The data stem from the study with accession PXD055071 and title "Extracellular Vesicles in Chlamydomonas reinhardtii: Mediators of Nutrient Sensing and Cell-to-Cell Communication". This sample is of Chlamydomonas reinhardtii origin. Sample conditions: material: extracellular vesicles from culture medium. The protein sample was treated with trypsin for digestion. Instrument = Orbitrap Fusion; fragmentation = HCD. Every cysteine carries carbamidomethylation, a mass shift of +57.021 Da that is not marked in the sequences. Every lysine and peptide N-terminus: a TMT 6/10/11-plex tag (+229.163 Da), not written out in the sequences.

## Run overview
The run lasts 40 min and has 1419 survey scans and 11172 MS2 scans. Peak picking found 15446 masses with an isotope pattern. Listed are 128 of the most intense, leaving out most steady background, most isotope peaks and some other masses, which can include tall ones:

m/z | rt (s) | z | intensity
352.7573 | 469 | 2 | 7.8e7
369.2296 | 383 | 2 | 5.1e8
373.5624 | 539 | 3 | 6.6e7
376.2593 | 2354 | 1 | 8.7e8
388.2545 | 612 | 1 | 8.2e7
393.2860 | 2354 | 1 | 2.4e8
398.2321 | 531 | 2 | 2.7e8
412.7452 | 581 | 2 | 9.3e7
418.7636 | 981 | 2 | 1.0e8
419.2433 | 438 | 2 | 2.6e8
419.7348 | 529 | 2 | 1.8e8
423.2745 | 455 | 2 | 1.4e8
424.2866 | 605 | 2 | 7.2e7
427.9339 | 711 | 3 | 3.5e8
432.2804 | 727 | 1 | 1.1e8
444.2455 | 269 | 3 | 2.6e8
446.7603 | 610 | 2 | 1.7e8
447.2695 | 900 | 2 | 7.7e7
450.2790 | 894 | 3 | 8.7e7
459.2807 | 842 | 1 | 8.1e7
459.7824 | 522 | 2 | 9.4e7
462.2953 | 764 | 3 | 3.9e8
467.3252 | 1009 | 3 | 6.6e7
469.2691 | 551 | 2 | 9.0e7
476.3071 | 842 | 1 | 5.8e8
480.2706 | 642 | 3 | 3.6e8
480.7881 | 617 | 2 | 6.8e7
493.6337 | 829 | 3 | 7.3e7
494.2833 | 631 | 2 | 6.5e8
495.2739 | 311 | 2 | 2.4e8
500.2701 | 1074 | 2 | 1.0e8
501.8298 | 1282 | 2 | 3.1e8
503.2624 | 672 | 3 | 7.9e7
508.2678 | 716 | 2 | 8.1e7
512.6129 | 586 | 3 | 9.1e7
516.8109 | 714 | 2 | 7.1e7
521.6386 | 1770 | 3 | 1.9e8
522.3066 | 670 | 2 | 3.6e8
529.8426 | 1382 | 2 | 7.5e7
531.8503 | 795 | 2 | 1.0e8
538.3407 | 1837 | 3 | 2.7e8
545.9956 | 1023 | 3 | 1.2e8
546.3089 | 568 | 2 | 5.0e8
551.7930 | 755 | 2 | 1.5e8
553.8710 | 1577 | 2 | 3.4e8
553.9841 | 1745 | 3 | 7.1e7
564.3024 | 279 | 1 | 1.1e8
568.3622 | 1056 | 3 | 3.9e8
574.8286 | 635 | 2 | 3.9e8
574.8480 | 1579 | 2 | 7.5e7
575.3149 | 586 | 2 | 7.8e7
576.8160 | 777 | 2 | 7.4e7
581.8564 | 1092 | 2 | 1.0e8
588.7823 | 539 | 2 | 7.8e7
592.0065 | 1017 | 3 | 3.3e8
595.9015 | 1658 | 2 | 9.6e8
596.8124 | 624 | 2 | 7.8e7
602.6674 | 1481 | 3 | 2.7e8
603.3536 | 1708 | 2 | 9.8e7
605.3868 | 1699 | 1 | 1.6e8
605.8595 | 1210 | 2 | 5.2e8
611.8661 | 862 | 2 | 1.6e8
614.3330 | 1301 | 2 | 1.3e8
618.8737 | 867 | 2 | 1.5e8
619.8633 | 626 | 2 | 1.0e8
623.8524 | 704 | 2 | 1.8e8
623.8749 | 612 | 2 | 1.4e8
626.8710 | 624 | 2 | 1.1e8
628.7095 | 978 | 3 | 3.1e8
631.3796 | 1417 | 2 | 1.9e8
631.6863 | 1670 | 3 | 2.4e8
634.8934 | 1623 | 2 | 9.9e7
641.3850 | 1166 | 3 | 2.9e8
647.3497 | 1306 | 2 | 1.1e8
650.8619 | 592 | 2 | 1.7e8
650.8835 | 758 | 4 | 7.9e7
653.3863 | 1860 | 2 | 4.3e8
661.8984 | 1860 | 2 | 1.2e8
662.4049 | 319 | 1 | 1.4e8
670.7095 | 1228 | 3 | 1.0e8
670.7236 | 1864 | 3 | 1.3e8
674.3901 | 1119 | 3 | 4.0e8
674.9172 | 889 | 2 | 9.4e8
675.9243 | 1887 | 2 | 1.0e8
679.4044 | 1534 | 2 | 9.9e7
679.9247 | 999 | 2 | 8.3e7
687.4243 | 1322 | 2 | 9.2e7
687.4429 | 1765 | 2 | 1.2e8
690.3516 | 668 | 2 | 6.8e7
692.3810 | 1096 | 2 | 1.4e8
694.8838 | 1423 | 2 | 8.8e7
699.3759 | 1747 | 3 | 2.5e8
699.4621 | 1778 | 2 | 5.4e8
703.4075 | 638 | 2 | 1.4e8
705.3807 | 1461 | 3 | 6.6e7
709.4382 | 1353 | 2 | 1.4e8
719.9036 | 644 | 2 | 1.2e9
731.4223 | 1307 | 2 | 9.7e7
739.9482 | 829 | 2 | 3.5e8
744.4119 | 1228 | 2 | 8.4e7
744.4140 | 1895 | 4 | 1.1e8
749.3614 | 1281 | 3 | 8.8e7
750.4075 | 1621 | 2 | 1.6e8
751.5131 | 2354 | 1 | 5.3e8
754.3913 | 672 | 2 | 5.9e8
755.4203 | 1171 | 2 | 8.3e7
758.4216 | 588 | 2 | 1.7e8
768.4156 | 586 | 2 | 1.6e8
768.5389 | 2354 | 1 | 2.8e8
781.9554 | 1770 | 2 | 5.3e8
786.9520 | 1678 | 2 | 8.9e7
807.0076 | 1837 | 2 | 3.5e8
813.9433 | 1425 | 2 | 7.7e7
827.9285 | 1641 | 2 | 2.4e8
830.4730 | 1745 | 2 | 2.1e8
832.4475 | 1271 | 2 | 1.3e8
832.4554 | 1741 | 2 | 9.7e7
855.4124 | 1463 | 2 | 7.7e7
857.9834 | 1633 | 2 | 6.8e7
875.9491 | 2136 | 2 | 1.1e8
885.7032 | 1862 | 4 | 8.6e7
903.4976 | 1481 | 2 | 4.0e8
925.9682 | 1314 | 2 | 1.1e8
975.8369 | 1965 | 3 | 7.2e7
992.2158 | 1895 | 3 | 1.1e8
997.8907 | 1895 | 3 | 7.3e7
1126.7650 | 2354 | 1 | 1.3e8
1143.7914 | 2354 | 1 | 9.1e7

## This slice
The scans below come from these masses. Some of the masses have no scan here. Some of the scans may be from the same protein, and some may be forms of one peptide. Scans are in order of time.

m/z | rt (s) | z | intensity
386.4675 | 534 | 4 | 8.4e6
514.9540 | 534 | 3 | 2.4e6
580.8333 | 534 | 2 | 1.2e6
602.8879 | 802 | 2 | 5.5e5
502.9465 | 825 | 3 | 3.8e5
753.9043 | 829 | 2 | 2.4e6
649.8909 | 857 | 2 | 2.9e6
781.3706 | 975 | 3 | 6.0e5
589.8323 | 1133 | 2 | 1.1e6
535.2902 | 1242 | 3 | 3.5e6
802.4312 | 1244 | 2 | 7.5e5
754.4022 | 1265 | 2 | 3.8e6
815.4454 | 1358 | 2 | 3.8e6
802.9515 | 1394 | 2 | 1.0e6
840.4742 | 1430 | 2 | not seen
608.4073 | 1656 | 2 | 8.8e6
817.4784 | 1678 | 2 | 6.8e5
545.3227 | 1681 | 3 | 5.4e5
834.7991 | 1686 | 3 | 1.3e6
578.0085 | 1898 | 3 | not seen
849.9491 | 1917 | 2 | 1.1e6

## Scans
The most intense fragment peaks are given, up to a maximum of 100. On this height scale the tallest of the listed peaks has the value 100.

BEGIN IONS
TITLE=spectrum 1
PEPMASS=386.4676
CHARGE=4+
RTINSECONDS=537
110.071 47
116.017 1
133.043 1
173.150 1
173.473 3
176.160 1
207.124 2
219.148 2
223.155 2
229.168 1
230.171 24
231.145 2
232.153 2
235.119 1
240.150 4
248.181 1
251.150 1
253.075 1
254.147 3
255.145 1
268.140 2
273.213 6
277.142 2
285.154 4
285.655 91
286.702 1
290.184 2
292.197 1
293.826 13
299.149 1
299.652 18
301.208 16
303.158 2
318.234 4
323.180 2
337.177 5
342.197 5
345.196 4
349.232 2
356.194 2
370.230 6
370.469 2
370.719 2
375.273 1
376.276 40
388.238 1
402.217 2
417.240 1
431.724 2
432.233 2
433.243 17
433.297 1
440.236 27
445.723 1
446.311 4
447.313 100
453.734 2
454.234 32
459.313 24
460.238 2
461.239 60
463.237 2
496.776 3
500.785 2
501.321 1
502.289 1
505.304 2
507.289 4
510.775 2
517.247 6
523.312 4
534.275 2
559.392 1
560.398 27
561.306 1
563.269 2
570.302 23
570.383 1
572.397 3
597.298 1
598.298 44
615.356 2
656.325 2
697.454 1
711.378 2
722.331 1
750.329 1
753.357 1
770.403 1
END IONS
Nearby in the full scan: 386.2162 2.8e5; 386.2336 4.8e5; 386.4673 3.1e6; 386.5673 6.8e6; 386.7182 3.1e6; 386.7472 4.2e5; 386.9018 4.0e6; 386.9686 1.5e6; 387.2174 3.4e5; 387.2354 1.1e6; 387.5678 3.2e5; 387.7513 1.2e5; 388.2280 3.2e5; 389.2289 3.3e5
Labelled peaks:
376.276	y1
523.312	y2
345.196	b1
402.217	b2
517.247	b3
337.177	b4 2+
770.403	b5
454.234	b6 2+
303.158	b6 3+
510.775	b7 2+
459.313	y2-CH4SO
505.304	y2-H2O
572.397	y3-CH4SO
656.325	b4-NH3
445.723	b6-NH3 2+
370.469	prec-CH4SO 4+
110.071	Imm-H
230.171	cleaved tag
370.719	prec-CH4SO 4+ isotope
Ranked matches:
1. DGDRPHLM(+15.99)K - 99%
Source protein: Uncharacterized protein (CHLRE_01g011000v5, A8HP90)

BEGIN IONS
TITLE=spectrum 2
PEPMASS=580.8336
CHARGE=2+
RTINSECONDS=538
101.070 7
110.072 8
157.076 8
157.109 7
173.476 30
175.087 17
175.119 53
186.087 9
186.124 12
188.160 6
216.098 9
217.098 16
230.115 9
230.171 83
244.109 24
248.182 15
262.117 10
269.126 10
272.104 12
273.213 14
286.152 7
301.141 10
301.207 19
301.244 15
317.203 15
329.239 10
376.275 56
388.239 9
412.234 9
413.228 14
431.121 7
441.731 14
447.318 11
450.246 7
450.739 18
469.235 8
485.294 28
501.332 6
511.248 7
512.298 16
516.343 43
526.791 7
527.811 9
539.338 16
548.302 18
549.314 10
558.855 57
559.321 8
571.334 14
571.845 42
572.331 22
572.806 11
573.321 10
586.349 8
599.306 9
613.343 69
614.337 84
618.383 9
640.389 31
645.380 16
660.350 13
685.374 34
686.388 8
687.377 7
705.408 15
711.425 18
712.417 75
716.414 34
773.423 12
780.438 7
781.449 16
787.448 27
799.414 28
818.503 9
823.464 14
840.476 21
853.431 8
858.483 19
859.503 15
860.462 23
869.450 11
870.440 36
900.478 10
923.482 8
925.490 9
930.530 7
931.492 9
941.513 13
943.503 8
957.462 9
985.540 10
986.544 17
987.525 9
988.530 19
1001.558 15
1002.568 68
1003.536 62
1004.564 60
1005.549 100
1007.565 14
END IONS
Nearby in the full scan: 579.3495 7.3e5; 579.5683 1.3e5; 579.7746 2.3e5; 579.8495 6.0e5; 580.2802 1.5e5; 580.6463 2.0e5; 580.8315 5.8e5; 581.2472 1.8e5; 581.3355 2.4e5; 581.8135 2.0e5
Labelled peaks:
175.119	y1
573.321	y6
660.350	y7
773.423	y8
860.462	y9
301.207	b1
388.239	b2
501.332	b3
645.380	b5
716.414	b6
787.448	b7
858.483	b8
986.544	b9
157.109	y1-H2O
286.152	y2-NH3
840.476	b8-H2O
273.213	a1
572.331	prec-NH3 2+
101.070	Imm-Q
230.171	cleaved tag
Ranked matches:
1. ASLSGAAAQR - 99%
Source protein: Uncharacterized protein (CHLRE_10g418800v5, A0A2K3D8Z7)

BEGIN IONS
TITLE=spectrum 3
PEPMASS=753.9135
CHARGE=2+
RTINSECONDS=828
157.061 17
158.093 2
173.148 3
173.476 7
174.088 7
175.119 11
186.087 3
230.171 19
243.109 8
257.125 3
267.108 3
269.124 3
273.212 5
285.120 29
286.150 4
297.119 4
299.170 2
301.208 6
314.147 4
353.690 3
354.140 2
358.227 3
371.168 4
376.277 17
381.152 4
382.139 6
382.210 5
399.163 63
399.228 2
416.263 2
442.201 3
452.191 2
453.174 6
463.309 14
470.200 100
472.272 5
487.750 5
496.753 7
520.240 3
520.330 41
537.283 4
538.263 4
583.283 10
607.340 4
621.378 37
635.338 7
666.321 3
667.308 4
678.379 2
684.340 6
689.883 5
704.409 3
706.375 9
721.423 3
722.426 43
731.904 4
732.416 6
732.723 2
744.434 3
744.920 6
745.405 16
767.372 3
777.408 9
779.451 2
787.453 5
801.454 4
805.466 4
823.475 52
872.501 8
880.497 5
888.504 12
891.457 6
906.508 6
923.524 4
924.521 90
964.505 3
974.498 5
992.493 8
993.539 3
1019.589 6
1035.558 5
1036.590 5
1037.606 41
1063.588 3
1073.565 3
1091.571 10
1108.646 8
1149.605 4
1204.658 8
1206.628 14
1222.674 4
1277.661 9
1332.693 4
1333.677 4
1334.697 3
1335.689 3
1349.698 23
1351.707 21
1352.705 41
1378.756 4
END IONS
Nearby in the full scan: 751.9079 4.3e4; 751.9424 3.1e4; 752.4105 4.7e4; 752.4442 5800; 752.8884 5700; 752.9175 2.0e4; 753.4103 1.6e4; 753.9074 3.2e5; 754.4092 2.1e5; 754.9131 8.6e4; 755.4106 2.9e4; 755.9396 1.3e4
Labelled peaks:
175.119	y1
416.263	y3
801.454	y7
872.501	y8
1035.558	y9
1149.605	y10
1206.628	y11
301.208	b1
358.227	b2
472.272	b3
635.338	b4
706.375	b5
777.408	b6
891.457	b7
992.493	b8
1091.571	b9
1204.658	b10
158.093	y1-NH3
286.150	y2-NH3
974.498	b8-H2O
1073.565	b9-H2O
273.212	a1
607.340	a4
678.379	a5
964.505	a8
744.920	prec-H2O 2+
745.405	prec-NH3 2+
230.171	cleaved tag
Ranked matches:
1. AGNYAANTVIQR - 99%
Source protein: Adenosine kinase (CHLRE_03g204601v5, A0A2K3DZ72)

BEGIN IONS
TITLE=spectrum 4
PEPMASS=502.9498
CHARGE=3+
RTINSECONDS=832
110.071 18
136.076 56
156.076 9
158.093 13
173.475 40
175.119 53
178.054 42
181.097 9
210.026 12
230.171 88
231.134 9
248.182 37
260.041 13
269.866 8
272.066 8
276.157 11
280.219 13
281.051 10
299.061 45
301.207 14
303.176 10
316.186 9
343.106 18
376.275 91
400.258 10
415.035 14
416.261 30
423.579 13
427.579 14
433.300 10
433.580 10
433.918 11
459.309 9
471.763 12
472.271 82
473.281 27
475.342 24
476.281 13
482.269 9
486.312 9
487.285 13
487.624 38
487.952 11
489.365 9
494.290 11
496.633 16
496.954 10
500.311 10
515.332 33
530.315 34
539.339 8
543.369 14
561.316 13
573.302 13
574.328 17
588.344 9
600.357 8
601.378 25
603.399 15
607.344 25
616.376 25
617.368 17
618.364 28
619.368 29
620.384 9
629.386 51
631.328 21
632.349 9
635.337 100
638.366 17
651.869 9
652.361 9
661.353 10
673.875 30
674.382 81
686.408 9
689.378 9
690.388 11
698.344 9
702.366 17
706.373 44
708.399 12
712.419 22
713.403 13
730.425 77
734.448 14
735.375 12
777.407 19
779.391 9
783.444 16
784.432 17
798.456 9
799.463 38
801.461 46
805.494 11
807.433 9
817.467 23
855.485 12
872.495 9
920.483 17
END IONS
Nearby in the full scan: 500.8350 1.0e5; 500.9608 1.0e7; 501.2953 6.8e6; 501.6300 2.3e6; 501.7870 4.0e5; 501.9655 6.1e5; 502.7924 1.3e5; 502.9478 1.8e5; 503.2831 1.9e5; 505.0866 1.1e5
Same neutral mass as scan 3, in a different charge state and at about the same time. Shared peaks include that scan's b3, b4, b5, b6, y1, y3, y7 and y8.
Labelled peaks:
175.119	y1
303.176	y2
416.261	y3
515.332	y4
616.376	y5
730.425	y6
801.461	y7
872.495	y8
301.207	b1
472.271	b3
635.337	b4
706.373	b5
777.407	b6
158.093	y1-NH3
712.419	y6-H2O
713.403	y6-NH3
783.444	y7-H2O
784.432	y7-NH3
607.344	a4
136.076	Imm-Y
230.171	cleaved tag
Ranked matches:
1. AGNYAANTVIQR - 90%
Source protein: Adenosine kinase (CHLRE_03g204601v5, A0A2K3DZ72)

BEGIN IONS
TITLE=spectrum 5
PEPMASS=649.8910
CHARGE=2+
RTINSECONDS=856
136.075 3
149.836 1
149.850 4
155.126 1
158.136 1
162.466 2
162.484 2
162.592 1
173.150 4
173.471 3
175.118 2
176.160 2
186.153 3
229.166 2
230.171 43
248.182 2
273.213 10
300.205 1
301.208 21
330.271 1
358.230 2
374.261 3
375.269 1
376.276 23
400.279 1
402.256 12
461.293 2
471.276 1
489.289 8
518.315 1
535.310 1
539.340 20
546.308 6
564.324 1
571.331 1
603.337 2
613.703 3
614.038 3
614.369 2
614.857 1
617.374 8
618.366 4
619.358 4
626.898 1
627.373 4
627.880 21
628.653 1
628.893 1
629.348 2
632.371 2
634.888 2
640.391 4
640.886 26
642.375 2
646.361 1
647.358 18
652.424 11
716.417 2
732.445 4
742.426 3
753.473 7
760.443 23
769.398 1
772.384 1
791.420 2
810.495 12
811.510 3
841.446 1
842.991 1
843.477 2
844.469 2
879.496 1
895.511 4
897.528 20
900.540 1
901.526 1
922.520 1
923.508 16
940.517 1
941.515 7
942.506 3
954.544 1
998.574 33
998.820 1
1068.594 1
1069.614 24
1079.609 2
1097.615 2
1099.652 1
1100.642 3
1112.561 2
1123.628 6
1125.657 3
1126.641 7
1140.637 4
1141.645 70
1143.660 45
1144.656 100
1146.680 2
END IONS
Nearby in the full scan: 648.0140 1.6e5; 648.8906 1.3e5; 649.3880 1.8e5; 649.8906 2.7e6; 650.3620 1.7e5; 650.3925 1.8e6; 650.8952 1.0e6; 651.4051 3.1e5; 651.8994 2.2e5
Labelled peaks:
376.276	y1
539.340	y2
652.424	y3
753.473	y4
810.495	y5
897.528	y6
998.574	y7
301.208	b1
402.256	b2
489.289	b3
546.308	b4
647.358	b5
760.443	b6
923.508	b7
471.276	b3-H2O
629.348	b5-H2O
742.426	b6-H2O
273.213	a1
374.261	a2
461.293	a3
518.315	a4
732.445	a6
895.511	a7
640.886	prec-H2O 2+
136.075	Imm-Y
230.171	cleaved tag
Ranked matches:
1. ATSGTLYK - 99%
Source protein: dihydroxy-acid dehydratase (CHLRE_03g206600v5, A8IX80)

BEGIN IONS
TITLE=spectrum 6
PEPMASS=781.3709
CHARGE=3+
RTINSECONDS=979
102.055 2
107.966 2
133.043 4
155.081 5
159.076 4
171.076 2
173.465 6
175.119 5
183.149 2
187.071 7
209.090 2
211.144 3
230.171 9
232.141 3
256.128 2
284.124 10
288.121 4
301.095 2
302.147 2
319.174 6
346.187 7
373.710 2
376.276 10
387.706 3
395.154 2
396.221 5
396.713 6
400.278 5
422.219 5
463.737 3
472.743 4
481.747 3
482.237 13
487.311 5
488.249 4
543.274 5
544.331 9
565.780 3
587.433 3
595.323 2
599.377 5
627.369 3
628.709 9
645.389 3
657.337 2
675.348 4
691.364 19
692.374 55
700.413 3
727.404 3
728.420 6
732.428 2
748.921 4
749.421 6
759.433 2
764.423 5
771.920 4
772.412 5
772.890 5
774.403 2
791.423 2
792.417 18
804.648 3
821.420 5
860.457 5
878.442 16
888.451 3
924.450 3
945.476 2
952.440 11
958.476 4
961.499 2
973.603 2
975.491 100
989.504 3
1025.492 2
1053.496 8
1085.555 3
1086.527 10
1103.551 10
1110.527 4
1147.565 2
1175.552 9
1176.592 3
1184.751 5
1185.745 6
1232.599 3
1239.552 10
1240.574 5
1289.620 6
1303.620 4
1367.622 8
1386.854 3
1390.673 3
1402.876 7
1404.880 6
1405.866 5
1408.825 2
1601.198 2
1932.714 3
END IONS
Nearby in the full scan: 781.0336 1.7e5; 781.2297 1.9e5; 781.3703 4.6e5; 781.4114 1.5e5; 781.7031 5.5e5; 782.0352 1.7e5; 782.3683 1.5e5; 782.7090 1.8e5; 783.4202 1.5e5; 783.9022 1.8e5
Labelled peaks:
175.119	y1
232.141	y2
319.174	y3
482.237	y4
595.323	y5
692.374	y6
821.420	y7
878.442	y8
975.491	y9
488.249	y9 2+
1103.551	y10
1232.599	y11
1289.620	y12
1390.673	y13
400.278	b2
487.311	b3
544.331	b4
691.364	b5
792.417	b6
952.440	b7
1053.496	b8
1110.527	b9
1239.552	b10
1367.622	b11
302.147	y3-NH3
675.348	y6-NH3
958.476	y9-NH3
1085.555	y10-H2O
1086.527	y10-NH3
543.274	y10-H2O 2+
627.369	b5-CH4SO
728.420	b6-CH4SO
774.403	b6-H2O
888.451	b7-CH4SO
1303.620	b11-CH4SO
764.423	a6
924.450	a7
155.081	internal PG
159.076	internal TG
183.149	internal PI-CO
187.071	internal GE
211.144	internal PI
284.124	internal PGE
288.121	internal TGE
102.055	Imm-E
133.043	Imm-C(cam)
230.171	cleaved tag
Ranked matches:
1. GLSGM(+15.99)TCTGEQPGEPIYSGR - 99%
Source protein: Hydroxyproline-rich cell wall protein (CHLRE_17g714800v5, A0A2K3CPW4)

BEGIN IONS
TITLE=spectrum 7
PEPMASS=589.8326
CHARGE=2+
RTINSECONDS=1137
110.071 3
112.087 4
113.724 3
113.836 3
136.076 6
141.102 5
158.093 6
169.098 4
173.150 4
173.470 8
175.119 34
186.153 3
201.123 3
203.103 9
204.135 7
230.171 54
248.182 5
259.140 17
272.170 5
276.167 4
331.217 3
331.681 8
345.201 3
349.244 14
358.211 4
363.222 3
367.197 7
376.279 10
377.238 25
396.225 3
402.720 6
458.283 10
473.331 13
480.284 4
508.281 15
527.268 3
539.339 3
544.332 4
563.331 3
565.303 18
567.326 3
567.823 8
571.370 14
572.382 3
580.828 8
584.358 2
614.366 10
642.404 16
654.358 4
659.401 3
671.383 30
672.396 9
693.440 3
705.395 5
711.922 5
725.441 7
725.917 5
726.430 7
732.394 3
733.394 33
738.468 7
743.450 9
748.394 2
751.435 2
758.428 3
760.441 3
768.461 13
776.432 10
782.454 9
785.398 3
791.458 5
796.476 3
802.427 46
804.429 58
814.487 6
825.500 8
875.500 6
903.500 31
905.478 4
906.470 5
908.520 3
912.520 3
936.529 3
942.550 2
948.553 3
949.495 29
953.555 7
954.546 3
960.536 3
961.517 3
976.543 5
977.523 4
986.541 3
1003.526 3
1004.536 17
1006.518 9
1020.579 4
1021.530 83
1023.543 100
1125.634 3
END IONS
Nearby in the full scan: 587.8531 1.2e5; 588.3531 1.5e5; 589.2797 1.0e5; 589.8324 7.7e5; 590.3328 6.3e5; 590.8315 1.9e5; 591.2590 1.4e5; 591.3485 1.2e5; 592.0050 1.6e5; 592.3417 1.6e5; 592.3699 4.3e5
Labelled peaks:
175.119	y1
276.167	y2
614.366	y6
671.383	y7
802.427	y8
377.238	b1
508.281	b2
565.303	b3
733.394	b5
804.429	b6
903.500	b7
1004.536	b8
158.093	y1-NH3
259.140	y2-NH3
358.211	y3-NH3
654.358	y7-NH3
785.398	y8-NH3
986.541	b8-H2O
349.244	a1
480.284	a2
705.395	a5
776.432	a6
875.500	a7
580.828	prec-H2O 2+
112.087	Imm-R-NH3
230.171	cleaved tag
Ranked matches:
1. FMGPAAVTR - 99%
Source protein: Uncharacterized protein (CHLRE_02g078450v5, A0A2K3E0E1)

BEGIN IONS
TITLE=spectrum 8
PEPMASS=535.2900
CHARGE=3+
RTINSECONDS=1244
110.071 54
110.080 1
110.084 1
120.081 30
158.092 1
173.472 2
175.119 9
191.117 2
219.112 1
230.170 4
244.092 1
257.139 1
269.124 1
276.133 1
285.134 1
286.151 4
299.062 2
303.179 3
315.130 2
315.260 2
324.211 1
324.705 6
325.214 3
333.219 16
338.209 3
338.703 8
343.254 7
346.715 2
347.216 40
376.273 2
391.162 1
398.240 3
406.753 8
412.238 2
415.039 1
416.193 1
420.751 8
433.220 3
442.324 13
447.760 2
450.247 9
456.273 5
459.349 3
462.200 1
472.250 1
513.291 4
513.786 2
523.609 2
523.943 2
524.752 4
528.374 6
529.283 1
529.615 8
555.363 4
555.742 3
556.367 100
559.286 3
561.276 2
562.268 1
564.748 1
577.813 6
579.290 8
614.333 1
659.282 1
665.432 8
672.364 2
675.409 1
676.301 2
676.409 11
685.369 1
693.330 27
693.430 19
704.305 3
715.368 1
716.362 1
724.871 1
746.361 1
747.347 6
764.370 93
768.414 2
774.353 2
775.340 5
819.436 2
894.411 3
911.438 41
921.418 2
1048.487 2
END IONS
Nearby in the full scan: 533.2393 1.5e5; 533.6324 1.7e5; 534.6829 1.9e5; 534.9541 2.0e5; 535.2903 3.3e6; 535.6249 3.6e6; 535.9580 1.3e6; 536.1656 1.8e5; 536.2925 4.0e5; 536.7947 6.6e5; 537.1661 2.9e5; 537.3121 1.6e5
Labelled peaks:
175.119	y1
303.179	y2
450.247	y3
579.290	y4
693.330	y5
764.370	y6
911.438	y7
524.752	y8 2+
343.254	b1
442.324	b2
556.367	b3
693.430	b4
347.216	b4 2+
420.751	b5 2+
456.273	b6 2+
513.291	b7 2+
577.813	b8 2+
158.092	y1-NH3
286.151	y2-NH3
433.220	y3-NH3
561.276	y4-H2O
562.268	y4-NH3
676.301	y5-NH3
746.361	y6-H2O
747.347	y6-NH3
894.411	y7-NH3
675.409	b4-H2O
338.209	b4-H2O 2+
338.703	b4-NH3 2+
412.238	b5-NH3 2+
447.760	b6-NH3 2+
315.260	a1
528.374	a3
665.432	a4
529.283	prec-H2O 3+
529.615	prec-NH3 3+
191.117	internal FA-CO
219.112	internal FA
244.092	internal NE
257.139	internal HF-CO
276.133	internal FQ
285.134	internal HF
315.130	internal ANE
391.162	internal NEF
462.200	internal FANE
110.071	Imm-H
120.081	Imm-F
230.170	cleaved tag
Ranked matches:
1. LVNHFANEFQR - 99%
Source protein: Heat shock 70 kDa protein (HSP70, P25840)

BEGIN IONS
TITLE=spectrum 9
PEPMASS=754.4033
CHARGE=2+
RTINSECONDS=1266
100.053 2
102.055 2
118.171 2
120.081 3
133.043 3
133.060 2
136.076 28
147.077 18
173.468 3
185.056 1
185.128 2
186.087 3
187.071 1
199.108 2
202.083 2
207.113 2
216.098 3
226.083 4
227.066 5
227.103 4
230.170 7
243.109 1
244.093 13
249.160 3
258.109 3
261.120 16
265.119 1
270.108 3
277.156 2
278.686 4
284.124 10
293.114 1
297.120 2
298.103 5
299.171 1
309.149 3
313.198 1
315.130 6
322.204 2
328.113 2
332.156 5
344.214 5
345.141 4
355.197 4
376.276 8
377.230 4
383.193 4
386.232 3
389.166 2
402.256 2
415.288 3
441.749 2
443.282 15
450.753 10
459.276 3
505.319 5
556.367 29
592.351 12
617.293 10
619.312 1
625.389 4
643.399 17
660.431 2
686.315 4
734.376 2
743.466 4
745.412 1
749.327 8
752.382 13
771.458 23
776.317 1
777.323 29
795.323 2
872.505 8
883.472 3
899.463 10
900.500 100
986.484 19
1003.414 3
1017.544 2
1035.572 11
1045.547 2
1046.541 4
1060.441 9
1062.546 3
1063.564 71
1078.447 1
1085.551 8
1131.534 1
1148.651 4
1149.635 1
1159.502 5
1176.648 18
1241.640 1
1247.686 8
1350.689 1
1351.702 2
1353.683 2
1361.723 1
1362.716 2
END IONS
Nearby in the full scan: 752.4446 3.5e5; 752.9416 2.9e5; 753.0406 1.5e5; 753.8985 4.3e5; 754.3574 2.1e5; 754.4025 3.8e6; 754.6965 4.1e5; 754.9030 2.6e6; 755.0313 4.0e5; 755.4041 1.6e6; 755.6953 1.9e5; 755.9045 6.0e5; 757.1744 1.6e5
Labelled peaks:
147.077	y1
261.120	y2
332.156	y3
344.214	b1
443.282	b2
556.367	b3
643.399	b4
771.458	b5
900.500	b6
1063.564	b7
1176.648	b8
1247.686	b9
1361.723	b10
243.109	y2-H2O
244.093	y2-NH3
315.130	y3-NH3
625.389	b4-H2O
883.472	b6-NH3
1045.547	b7-H2O
1046.541	b7-NH3
415.288	a2
743.466	a5
872.505	a6
1035.572	a7
1148.651	a8
185.128	internal IA
186.087	internal AN
216.098	internal SQ
249.160	internal YI-CO
258.109	internal QE
265.119	internal EY-CO
277.156	internal YI
293.114	internal EY
299.171	internal IAN
345.141	internal SQE
102.055	Imm-E
136.076	Imm-Y
230.170	cleaved tag
1362.716	b10 isotope
Ranked matches:
1. NVLSQEYIANQ - 99%
Source protein: Uncharacterized protein (CHLRE_01g011000v5, A8HP90)

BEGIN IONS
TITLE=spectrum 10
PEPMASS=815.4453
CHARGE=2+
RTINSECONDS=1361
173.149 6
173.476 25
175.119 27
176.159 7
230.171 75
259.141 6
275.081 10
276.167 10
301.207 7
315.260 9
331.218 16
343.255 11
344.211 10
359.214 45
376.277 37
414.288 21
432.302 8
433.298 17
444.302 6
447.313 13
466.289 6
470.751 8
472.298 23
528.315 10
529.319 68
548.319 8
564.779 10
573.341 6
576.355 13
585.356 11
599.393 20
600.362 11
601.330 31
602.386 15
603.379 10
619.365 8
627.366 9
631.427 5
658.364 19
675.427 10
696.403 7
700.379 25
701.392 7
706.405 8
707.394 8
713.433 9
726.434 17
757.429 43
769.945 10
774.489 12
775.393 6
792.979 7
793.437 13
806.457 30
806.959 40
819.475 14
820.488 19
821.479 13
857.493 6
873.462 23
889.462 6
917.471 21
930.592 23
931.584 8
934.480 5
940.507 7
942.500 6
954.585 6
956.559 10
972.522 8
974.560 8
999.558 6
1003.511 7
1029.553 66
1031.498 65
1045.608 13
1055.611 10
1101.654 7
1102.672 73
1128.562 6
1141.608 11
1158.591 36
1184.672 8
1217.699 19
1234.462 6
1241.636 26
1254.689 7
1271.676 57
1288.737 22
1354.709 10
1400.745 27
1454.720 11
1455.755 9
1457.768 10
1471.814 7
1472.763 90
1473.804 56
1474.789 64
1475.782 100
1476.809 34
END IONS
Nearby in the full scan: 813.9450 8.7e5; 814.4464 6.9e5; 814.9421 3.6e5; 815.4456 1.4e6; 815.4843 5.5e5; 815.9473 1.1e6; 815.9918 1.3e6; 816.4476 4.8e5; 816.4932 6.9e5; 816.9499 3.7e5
Labelled peaks:
175.119	y1
276.167	y2
599.393	y5
713.433	y6
873.462	y7
972.522	y8
1029.553	y9
1158.591	y10
1271.676	y11
359.214	b1
472.298	b2
601.330	b3
658.364	b4
757.429	b5
917.471	b6
1031.498	b7
1128.562	b8
1241.636	b9
1354.709	b10
1455.755	b11
259.141	y2-NH3
696.403	y6-NH3
331.218	a1
444.302	a2
573.341	a3
889.462	a6
1003.511	a7
230.171	cleaved tag
Ranked matches:
1. ELEGVCNPIITR - 99%
Source protein: a variant or close relative of Heat shock 70 kDa protein (HSP70, P25840)

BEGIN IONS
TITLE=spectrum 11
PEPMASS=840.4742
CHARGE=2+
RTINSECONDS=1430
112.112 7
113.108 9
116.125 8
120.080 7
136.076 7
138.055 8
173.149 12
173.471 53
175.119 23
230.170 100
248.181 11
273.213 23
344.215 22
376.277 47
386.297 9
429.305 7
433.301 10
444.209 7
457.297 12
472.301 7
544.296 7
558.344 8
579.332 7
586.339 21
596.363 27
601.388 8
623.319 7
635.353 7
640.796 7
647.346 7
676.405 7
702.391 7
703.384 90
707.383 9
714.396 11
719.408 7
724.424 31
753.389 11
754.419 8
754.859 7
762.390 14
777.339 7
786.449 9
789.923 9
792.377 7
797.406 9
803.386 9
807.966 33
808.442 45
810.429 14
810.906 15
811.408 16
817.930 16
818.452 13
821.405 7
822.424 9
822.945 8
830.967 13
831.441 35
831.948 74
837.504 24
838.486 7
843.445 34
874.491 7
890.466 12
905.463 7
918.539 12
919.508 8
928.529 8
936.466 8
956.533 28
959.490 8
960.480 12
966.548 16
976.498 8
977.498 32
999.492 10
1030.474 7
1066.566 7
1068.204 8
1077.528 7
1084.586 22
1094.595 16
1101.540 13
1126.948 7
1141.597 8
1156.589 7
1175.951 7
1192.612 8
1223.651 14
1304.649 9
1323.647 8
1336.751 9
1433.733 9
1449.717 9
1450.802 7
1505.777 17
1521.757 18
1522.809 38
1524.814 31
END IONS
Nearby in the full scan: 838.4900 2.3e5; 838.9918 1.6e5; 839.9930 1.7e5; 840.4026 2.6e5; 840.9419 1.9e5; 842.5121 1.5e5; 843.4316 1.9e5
Labelled peaks:
376.277	y1
596.363	y3
724.424	y4
837.504	y5
966.548	y6
1094.595	y7
1223.651	y8
1336.751	y9
344.215	b1
457.297	b2
586.339	b3
714.396	b4
843.445	b5
956.533	b6
1084.586	b7
1141.597	b8
579.332	y3-NH3
707.383	y4-NH3
1066.566	b7-H2O
429.305	a2
558.344	a3
928.529	a6
831.948	prec-NH3 2+
136.076	Imm-Y
230.170	cleaved tag
Ranked matches:
1. NLEQEIQGYK - 99%
Source protein: Cilia- and flagella-associated protein 58 (CFAP58, A8HUA1)

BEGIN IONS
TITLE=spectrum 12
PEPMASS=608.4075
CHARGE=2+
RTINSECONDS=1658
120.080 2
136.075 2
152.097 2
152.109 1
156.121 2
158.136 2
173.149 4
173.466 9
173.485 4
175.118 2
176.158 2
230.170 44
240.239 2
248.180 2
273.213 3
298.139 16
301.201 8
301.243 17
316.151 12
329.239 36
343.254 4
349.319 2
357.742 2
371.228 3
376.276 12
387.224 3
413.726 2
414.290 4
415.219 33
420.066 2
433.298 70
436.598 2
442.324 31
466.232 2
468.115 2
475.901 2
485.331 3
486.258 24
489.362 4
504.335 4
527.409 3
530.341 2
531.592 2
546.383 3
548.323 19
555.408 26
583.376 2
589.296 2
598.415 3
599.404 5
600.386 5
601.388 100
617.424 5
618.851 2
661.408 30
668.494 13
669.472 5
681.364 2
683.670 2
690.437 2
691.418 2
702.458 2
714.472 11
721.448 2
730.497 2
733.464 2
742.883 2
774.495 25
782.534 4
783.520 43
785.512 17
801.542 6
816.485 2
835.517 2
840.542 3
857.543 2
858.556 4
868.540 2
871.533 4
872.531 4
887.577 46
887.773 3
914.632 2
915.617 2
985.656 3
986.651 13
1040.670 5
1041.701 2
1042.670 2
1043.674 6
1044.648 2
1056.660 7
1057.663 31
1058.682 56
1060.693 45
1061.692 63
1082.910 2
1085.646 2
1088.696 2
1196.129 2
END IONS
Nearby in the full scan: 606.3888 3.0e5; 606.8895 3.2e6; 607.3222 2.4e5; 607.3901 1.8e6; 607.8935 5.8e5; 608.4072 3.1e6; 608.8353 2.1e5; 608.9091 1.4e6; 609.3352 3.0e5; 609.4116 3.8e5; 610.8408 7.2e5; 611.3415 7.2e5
Labelled peaks:
376.276	y1
433.298	y2
548.323	y3
661.408	y4
774.495	y5
887.577	y6
329.239	b1
442.324	b2
555.408	b3
668.494	b4
783.520	b5
840.542	b6
301.243	a1
527.409	a3
599.404	prec-H2O 2+
230.170	cleaved tag
Ranked matches:
1. VLLLDGK - 99%
Source protein: thermospermine synthase (SPS1m, D5LAY0)
Likely co-fragmented peptide: AIALALGK (2+), giving b2 414.290, b3 485.331, y3 546.383, b4 598.415, b6 782.534, y6 801.542

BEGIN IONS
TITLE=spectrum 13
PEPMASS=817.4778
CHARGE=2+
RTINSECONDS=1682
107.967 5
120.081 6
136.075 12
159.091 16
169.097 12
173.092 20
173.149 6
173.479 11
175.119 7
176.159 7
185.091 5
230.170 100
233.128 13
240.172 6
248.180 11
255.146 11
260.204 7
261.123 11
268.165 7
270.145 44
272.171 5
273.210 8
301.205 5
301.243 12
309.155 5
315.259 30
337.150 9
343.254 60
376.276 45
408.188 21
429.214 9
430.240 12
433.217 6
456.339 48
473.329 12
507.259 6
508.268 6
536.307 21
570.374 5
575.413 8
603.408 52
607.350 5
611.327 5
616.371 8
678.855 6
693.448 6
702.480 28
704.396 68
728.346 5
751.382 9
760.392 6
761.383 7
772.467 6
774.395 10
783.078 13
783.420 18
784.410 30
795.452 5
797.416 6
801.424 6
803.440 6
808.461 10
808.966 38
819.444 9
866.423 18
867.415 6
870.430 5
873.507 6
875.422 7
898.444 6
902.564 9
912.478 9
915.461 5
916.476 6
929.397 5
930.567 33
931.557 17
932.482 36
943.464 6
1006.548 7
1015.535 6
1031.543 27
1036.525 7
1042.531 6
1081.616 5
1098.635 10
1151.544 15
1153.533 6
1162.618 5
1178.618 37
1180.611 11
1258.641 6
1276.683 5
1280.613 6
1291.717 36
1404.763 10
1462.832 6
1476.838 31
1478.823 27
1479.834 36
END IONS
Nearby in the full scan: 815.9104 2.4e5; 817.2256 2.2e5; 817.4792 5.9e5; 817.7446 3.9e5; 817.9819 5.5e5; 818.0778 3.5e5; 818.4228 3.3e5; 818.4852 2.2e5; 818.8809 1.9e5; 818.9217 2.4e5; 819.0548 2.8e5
Labelled peaks:
376.276	y1
536.307	y2
607.350	y3
704.396	y4
932.482	y6
1031.543	y7
1178.618	y8
343.254	b1
456.339	b2
603.408	b3
702.480	b4
930.567	b6
915.461	y6-NH3
1081.616	b8-NH3
315.259	a1
575.413	a3
902.564	a6
808.966	prec-NH3 2+
169.097	internal PA
120.081	Imm-F
230.170	cleaved tag
Ranked matches:
1. ILFVNNPACK - 99%
Source protein: Protein kinase domain-containing protein (CHLRE_10g436100v5, A0A2K3DA80)

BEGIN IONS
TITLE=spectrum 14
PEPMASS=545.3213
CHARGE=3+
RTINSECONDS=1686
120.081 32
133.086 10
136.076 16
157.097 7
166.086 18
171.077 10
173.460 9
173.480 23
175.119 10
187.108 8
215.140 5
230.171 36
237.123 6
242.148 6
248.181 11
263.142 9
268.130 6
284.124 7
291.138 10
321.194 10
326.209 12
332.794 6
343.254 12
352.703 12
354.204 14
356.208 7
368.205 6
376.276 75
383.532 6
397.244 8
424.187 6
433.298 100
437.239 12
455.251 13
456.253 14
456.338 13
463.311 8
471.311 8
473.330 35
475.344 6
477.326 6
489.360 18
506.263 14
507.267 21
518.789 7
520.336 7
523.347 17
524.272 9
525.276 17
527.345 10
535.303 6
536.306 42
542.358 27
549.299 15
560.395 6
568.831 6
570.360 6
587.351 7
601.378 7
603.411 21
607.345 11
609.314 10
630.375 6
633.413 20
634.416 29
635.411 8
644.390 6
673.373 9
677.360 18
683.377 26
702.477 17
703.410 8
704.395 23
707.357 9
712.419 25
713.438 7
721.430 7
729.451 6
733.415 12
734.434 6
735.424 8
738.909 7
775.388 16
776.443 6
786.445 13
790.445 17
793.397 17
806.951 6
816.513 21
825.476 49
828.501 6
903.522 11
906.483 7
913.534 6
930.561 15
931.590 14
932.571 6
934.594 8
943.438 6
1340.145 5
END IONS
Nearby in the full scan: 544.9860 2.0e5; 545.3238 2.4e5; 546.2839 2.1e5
Same neutral mass as scan 13, in a different charge state and at about the same time. The peaks in common include that scan's b2, b3, b4, b6, y1, y2, y3 and y4.
Labelled peaks:
376.276	y1
536.306	y2
607.345	y3
704.395	y4
352.703	y4 2+
343.254	b1
456.338	b2
603.411	b3
702.477	b4
816.513	b5
930.561	b6
913.534	b6-NH3
120.081	Imm-F
230.171	cleaved tag
Ranked matches:
1. ILFVNNPACK - 99%
Source protein: Protein kinase domain-containing protein (CHLRE_10g436100v5, A0A2K3DA80)

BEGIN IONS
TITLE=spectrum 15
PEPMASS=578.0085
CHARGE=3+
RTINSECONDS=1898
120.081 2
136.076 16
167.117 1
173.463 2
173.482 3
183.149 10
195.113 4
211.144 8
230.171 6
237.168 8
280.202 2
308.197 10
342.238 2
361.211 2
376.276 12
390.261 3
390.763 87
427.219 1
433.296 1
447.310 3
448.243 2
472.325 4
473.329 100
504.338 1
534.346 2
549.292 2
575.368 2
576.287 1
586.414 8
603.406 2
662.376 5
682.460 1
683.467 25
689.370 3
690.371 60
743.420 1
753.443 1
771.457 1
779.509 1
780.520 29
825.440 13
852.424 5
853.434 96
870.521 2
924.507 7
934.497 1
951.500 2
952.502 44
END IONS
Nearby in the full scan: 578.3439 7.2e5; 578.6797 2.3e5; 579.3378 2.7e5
Labelled peaks:
376.276	y1
473.329	y2
237.168	y2 2+
586.414	y3
683.467	y4
342.238	y4 2+
780.520	y5
390.763	y5 2+
361.211	b1
448.243	b2
690.371	b4
853.434	b5
952.502	b6
934.497	b6-H2O
549.292	a3
662.376	a4
825.440	a5
924.507	a6
167.117	internal PP-CO
183.149	internal PI-CO
195.113	internal PP
211.144	internal PI
308.197	internal PPI
136.076	Imm-Y
230.171	cleaved tag
Ranked matches:
1. MSELYVPPIPK - 99%
Source protein: Uncharacterized protein (CHLRE_16g685573v5, A8JBB0)

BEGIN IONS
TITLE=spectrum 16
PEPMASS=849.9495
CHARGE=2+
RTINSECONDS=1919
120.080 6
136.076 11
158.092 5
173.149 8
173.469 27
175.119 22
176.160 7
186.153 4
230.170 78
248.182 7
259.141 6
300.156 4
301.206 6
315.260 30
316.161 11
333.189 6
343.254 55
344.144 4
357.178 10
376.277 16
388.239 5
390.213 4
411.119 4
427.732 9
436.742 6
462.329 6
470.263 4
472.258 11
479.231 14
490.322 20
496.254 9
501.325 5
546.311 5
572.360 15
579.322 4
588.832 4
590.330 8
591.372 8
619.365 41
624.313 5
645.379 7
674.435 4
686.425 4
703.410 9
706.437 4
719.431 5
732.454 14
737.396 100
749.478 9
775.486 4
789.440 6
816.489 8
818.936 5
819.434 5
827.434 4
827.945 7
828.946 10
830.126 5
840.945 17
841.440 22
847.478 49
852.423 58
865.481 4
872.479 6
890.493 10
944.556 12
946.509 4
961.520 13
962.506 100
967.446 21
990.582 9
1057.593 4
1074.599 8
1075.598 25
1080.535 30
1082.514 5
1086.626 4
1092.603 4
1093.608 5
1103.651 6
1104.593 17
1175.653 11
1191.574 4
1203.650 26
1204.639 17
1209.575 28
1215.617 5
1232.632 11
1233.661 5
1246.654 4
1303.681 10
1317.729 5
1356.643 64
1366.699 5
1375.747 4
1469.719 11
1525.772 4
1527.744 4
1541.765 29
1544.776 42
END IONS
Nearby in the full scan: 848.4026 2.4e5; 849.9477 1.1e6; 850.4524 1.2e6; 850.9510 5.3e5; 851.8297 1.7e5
Labelled peaks:
175.119	y1
333.189	y3
496.254	y4
624.313	y5
737.396	y6
852.423	y7
967.446	y8
1080.535	y9
1209.575	y10
1356.643	y11
343.254	b1
490.322	b2
619.365	b3
732.454	b4
847.478	b5
962.506	b6
1075.598	b7
1203.650	b8
1366.699	b9
158.092	y1-NH3
259.141	y2-NH3
316.161	y3-NH3
479.231	y4-NH3
1191.574	y10-H2O
1057.593	b7-H2O
315.260	a1
462.329	a2
591.372	a3
1175.653	a8
840.945	prec-H2O 2+
841.440	prec-NH3 2+
344.144	internal LDD
357.178	internal DLQ
120.080	Imm-F
136.076	Imm-Y
230.170	cleaved tag
Ranked matches:
1. LFELDDLQYGTR - 99%
Source protein: Uncharacterized protein (CHLRE_16g685573v5, A8JBB0)

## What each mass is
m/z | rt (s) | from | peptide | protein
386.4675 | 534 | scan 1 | DGDRPHLM(+15.99)K | Uncharacterized protein (A8HP90)
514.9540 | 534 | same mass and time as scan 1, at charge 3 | DGDRPHLM(+15.99)K | Uncharacterized protein (A8HP90)
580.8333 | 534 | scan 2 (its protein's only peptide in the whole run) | ASLSGAAAQR | Uncharacterized protein (A0A2K3D8Z7) (rests on one peptide)
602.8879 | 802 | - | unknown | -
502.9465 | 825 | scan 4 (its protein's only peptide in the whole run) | AGNYAANTVIQR | Adenosine kinase (A0A2K3DZ72) (rests on one peptide)
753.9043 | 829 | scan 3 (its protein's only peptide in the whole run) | AGNYAANTVIQR | Adenosine kinase (A0A2K3DZ72) (rests on one peptide)
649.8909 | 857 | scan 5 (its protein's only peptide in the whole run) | ATSGTLYK | dihydroxy-acid dehydratase (A8IX80) (rests on one peptide)
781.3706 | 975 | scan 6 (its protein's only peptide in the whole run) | GLSGM(+15.99)TCTGEQPGEPIYSGR | Hydroxyproline-rich cell wall protein (A0A2K3CPW4) (rests on one peptide)
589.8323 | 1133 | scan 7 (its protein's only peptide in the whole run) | FMGPAAVTR | Uncharacterized protein (A0A2K3E0E1) (rests on one peptide)
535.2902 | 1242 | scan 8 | LVNHFANEFQR | HSP70
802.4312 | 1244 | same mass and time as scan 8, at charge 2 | LVNHFANEFQR | HSP70
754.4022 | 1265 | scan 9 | NVLSQEYIANQ | Uncharacterized protein (A8HP90)
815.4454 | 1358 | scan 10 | ELEGVCNPIITR | a variant or close relative of HSP70
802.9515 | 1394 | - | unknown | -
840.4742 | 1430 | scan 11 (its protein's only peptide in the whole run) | NLEQEIQGYK | CFAP58 (rests on one peptide)
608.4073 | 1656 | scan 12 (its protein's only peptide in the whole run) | VLLLDGK | SPS1m (rests on one peptide)
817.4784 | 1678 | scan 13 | ILFVNNPACK | Protein kinase domain-containing protein (A0A2K3DA80)
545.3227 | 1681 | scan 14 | ILFVNNPACK | Protein kinase domain-containing protein (A0A2K3DA80)
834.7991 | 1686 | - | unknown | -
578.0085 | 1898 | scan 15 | MSELYVPPIPK | Uncharacterized protein (A8JBB0)
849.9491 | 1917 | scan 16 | LFELDDLQYGTR | Uncharacterized protein (A8JBB0)

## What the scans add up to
- Scans 1 and 9: 2 peptides of Uncharacterized protein (CHLRE_01g011000v5, A8HP90). These scans cover residues 177-187 and 214-222 of its 223 residues.
- Scans 8 and 10: 2 peptides of Heat shock 70 kDa protein (HSP70, P25840) or of its close relatives.
- Scans 15 and 16: 2 peptides of Uncharacterized protein (CHLRE_16g685573v5, A8JBB0). These scans cover residues 345-355 and 365-376 of its 403 residues.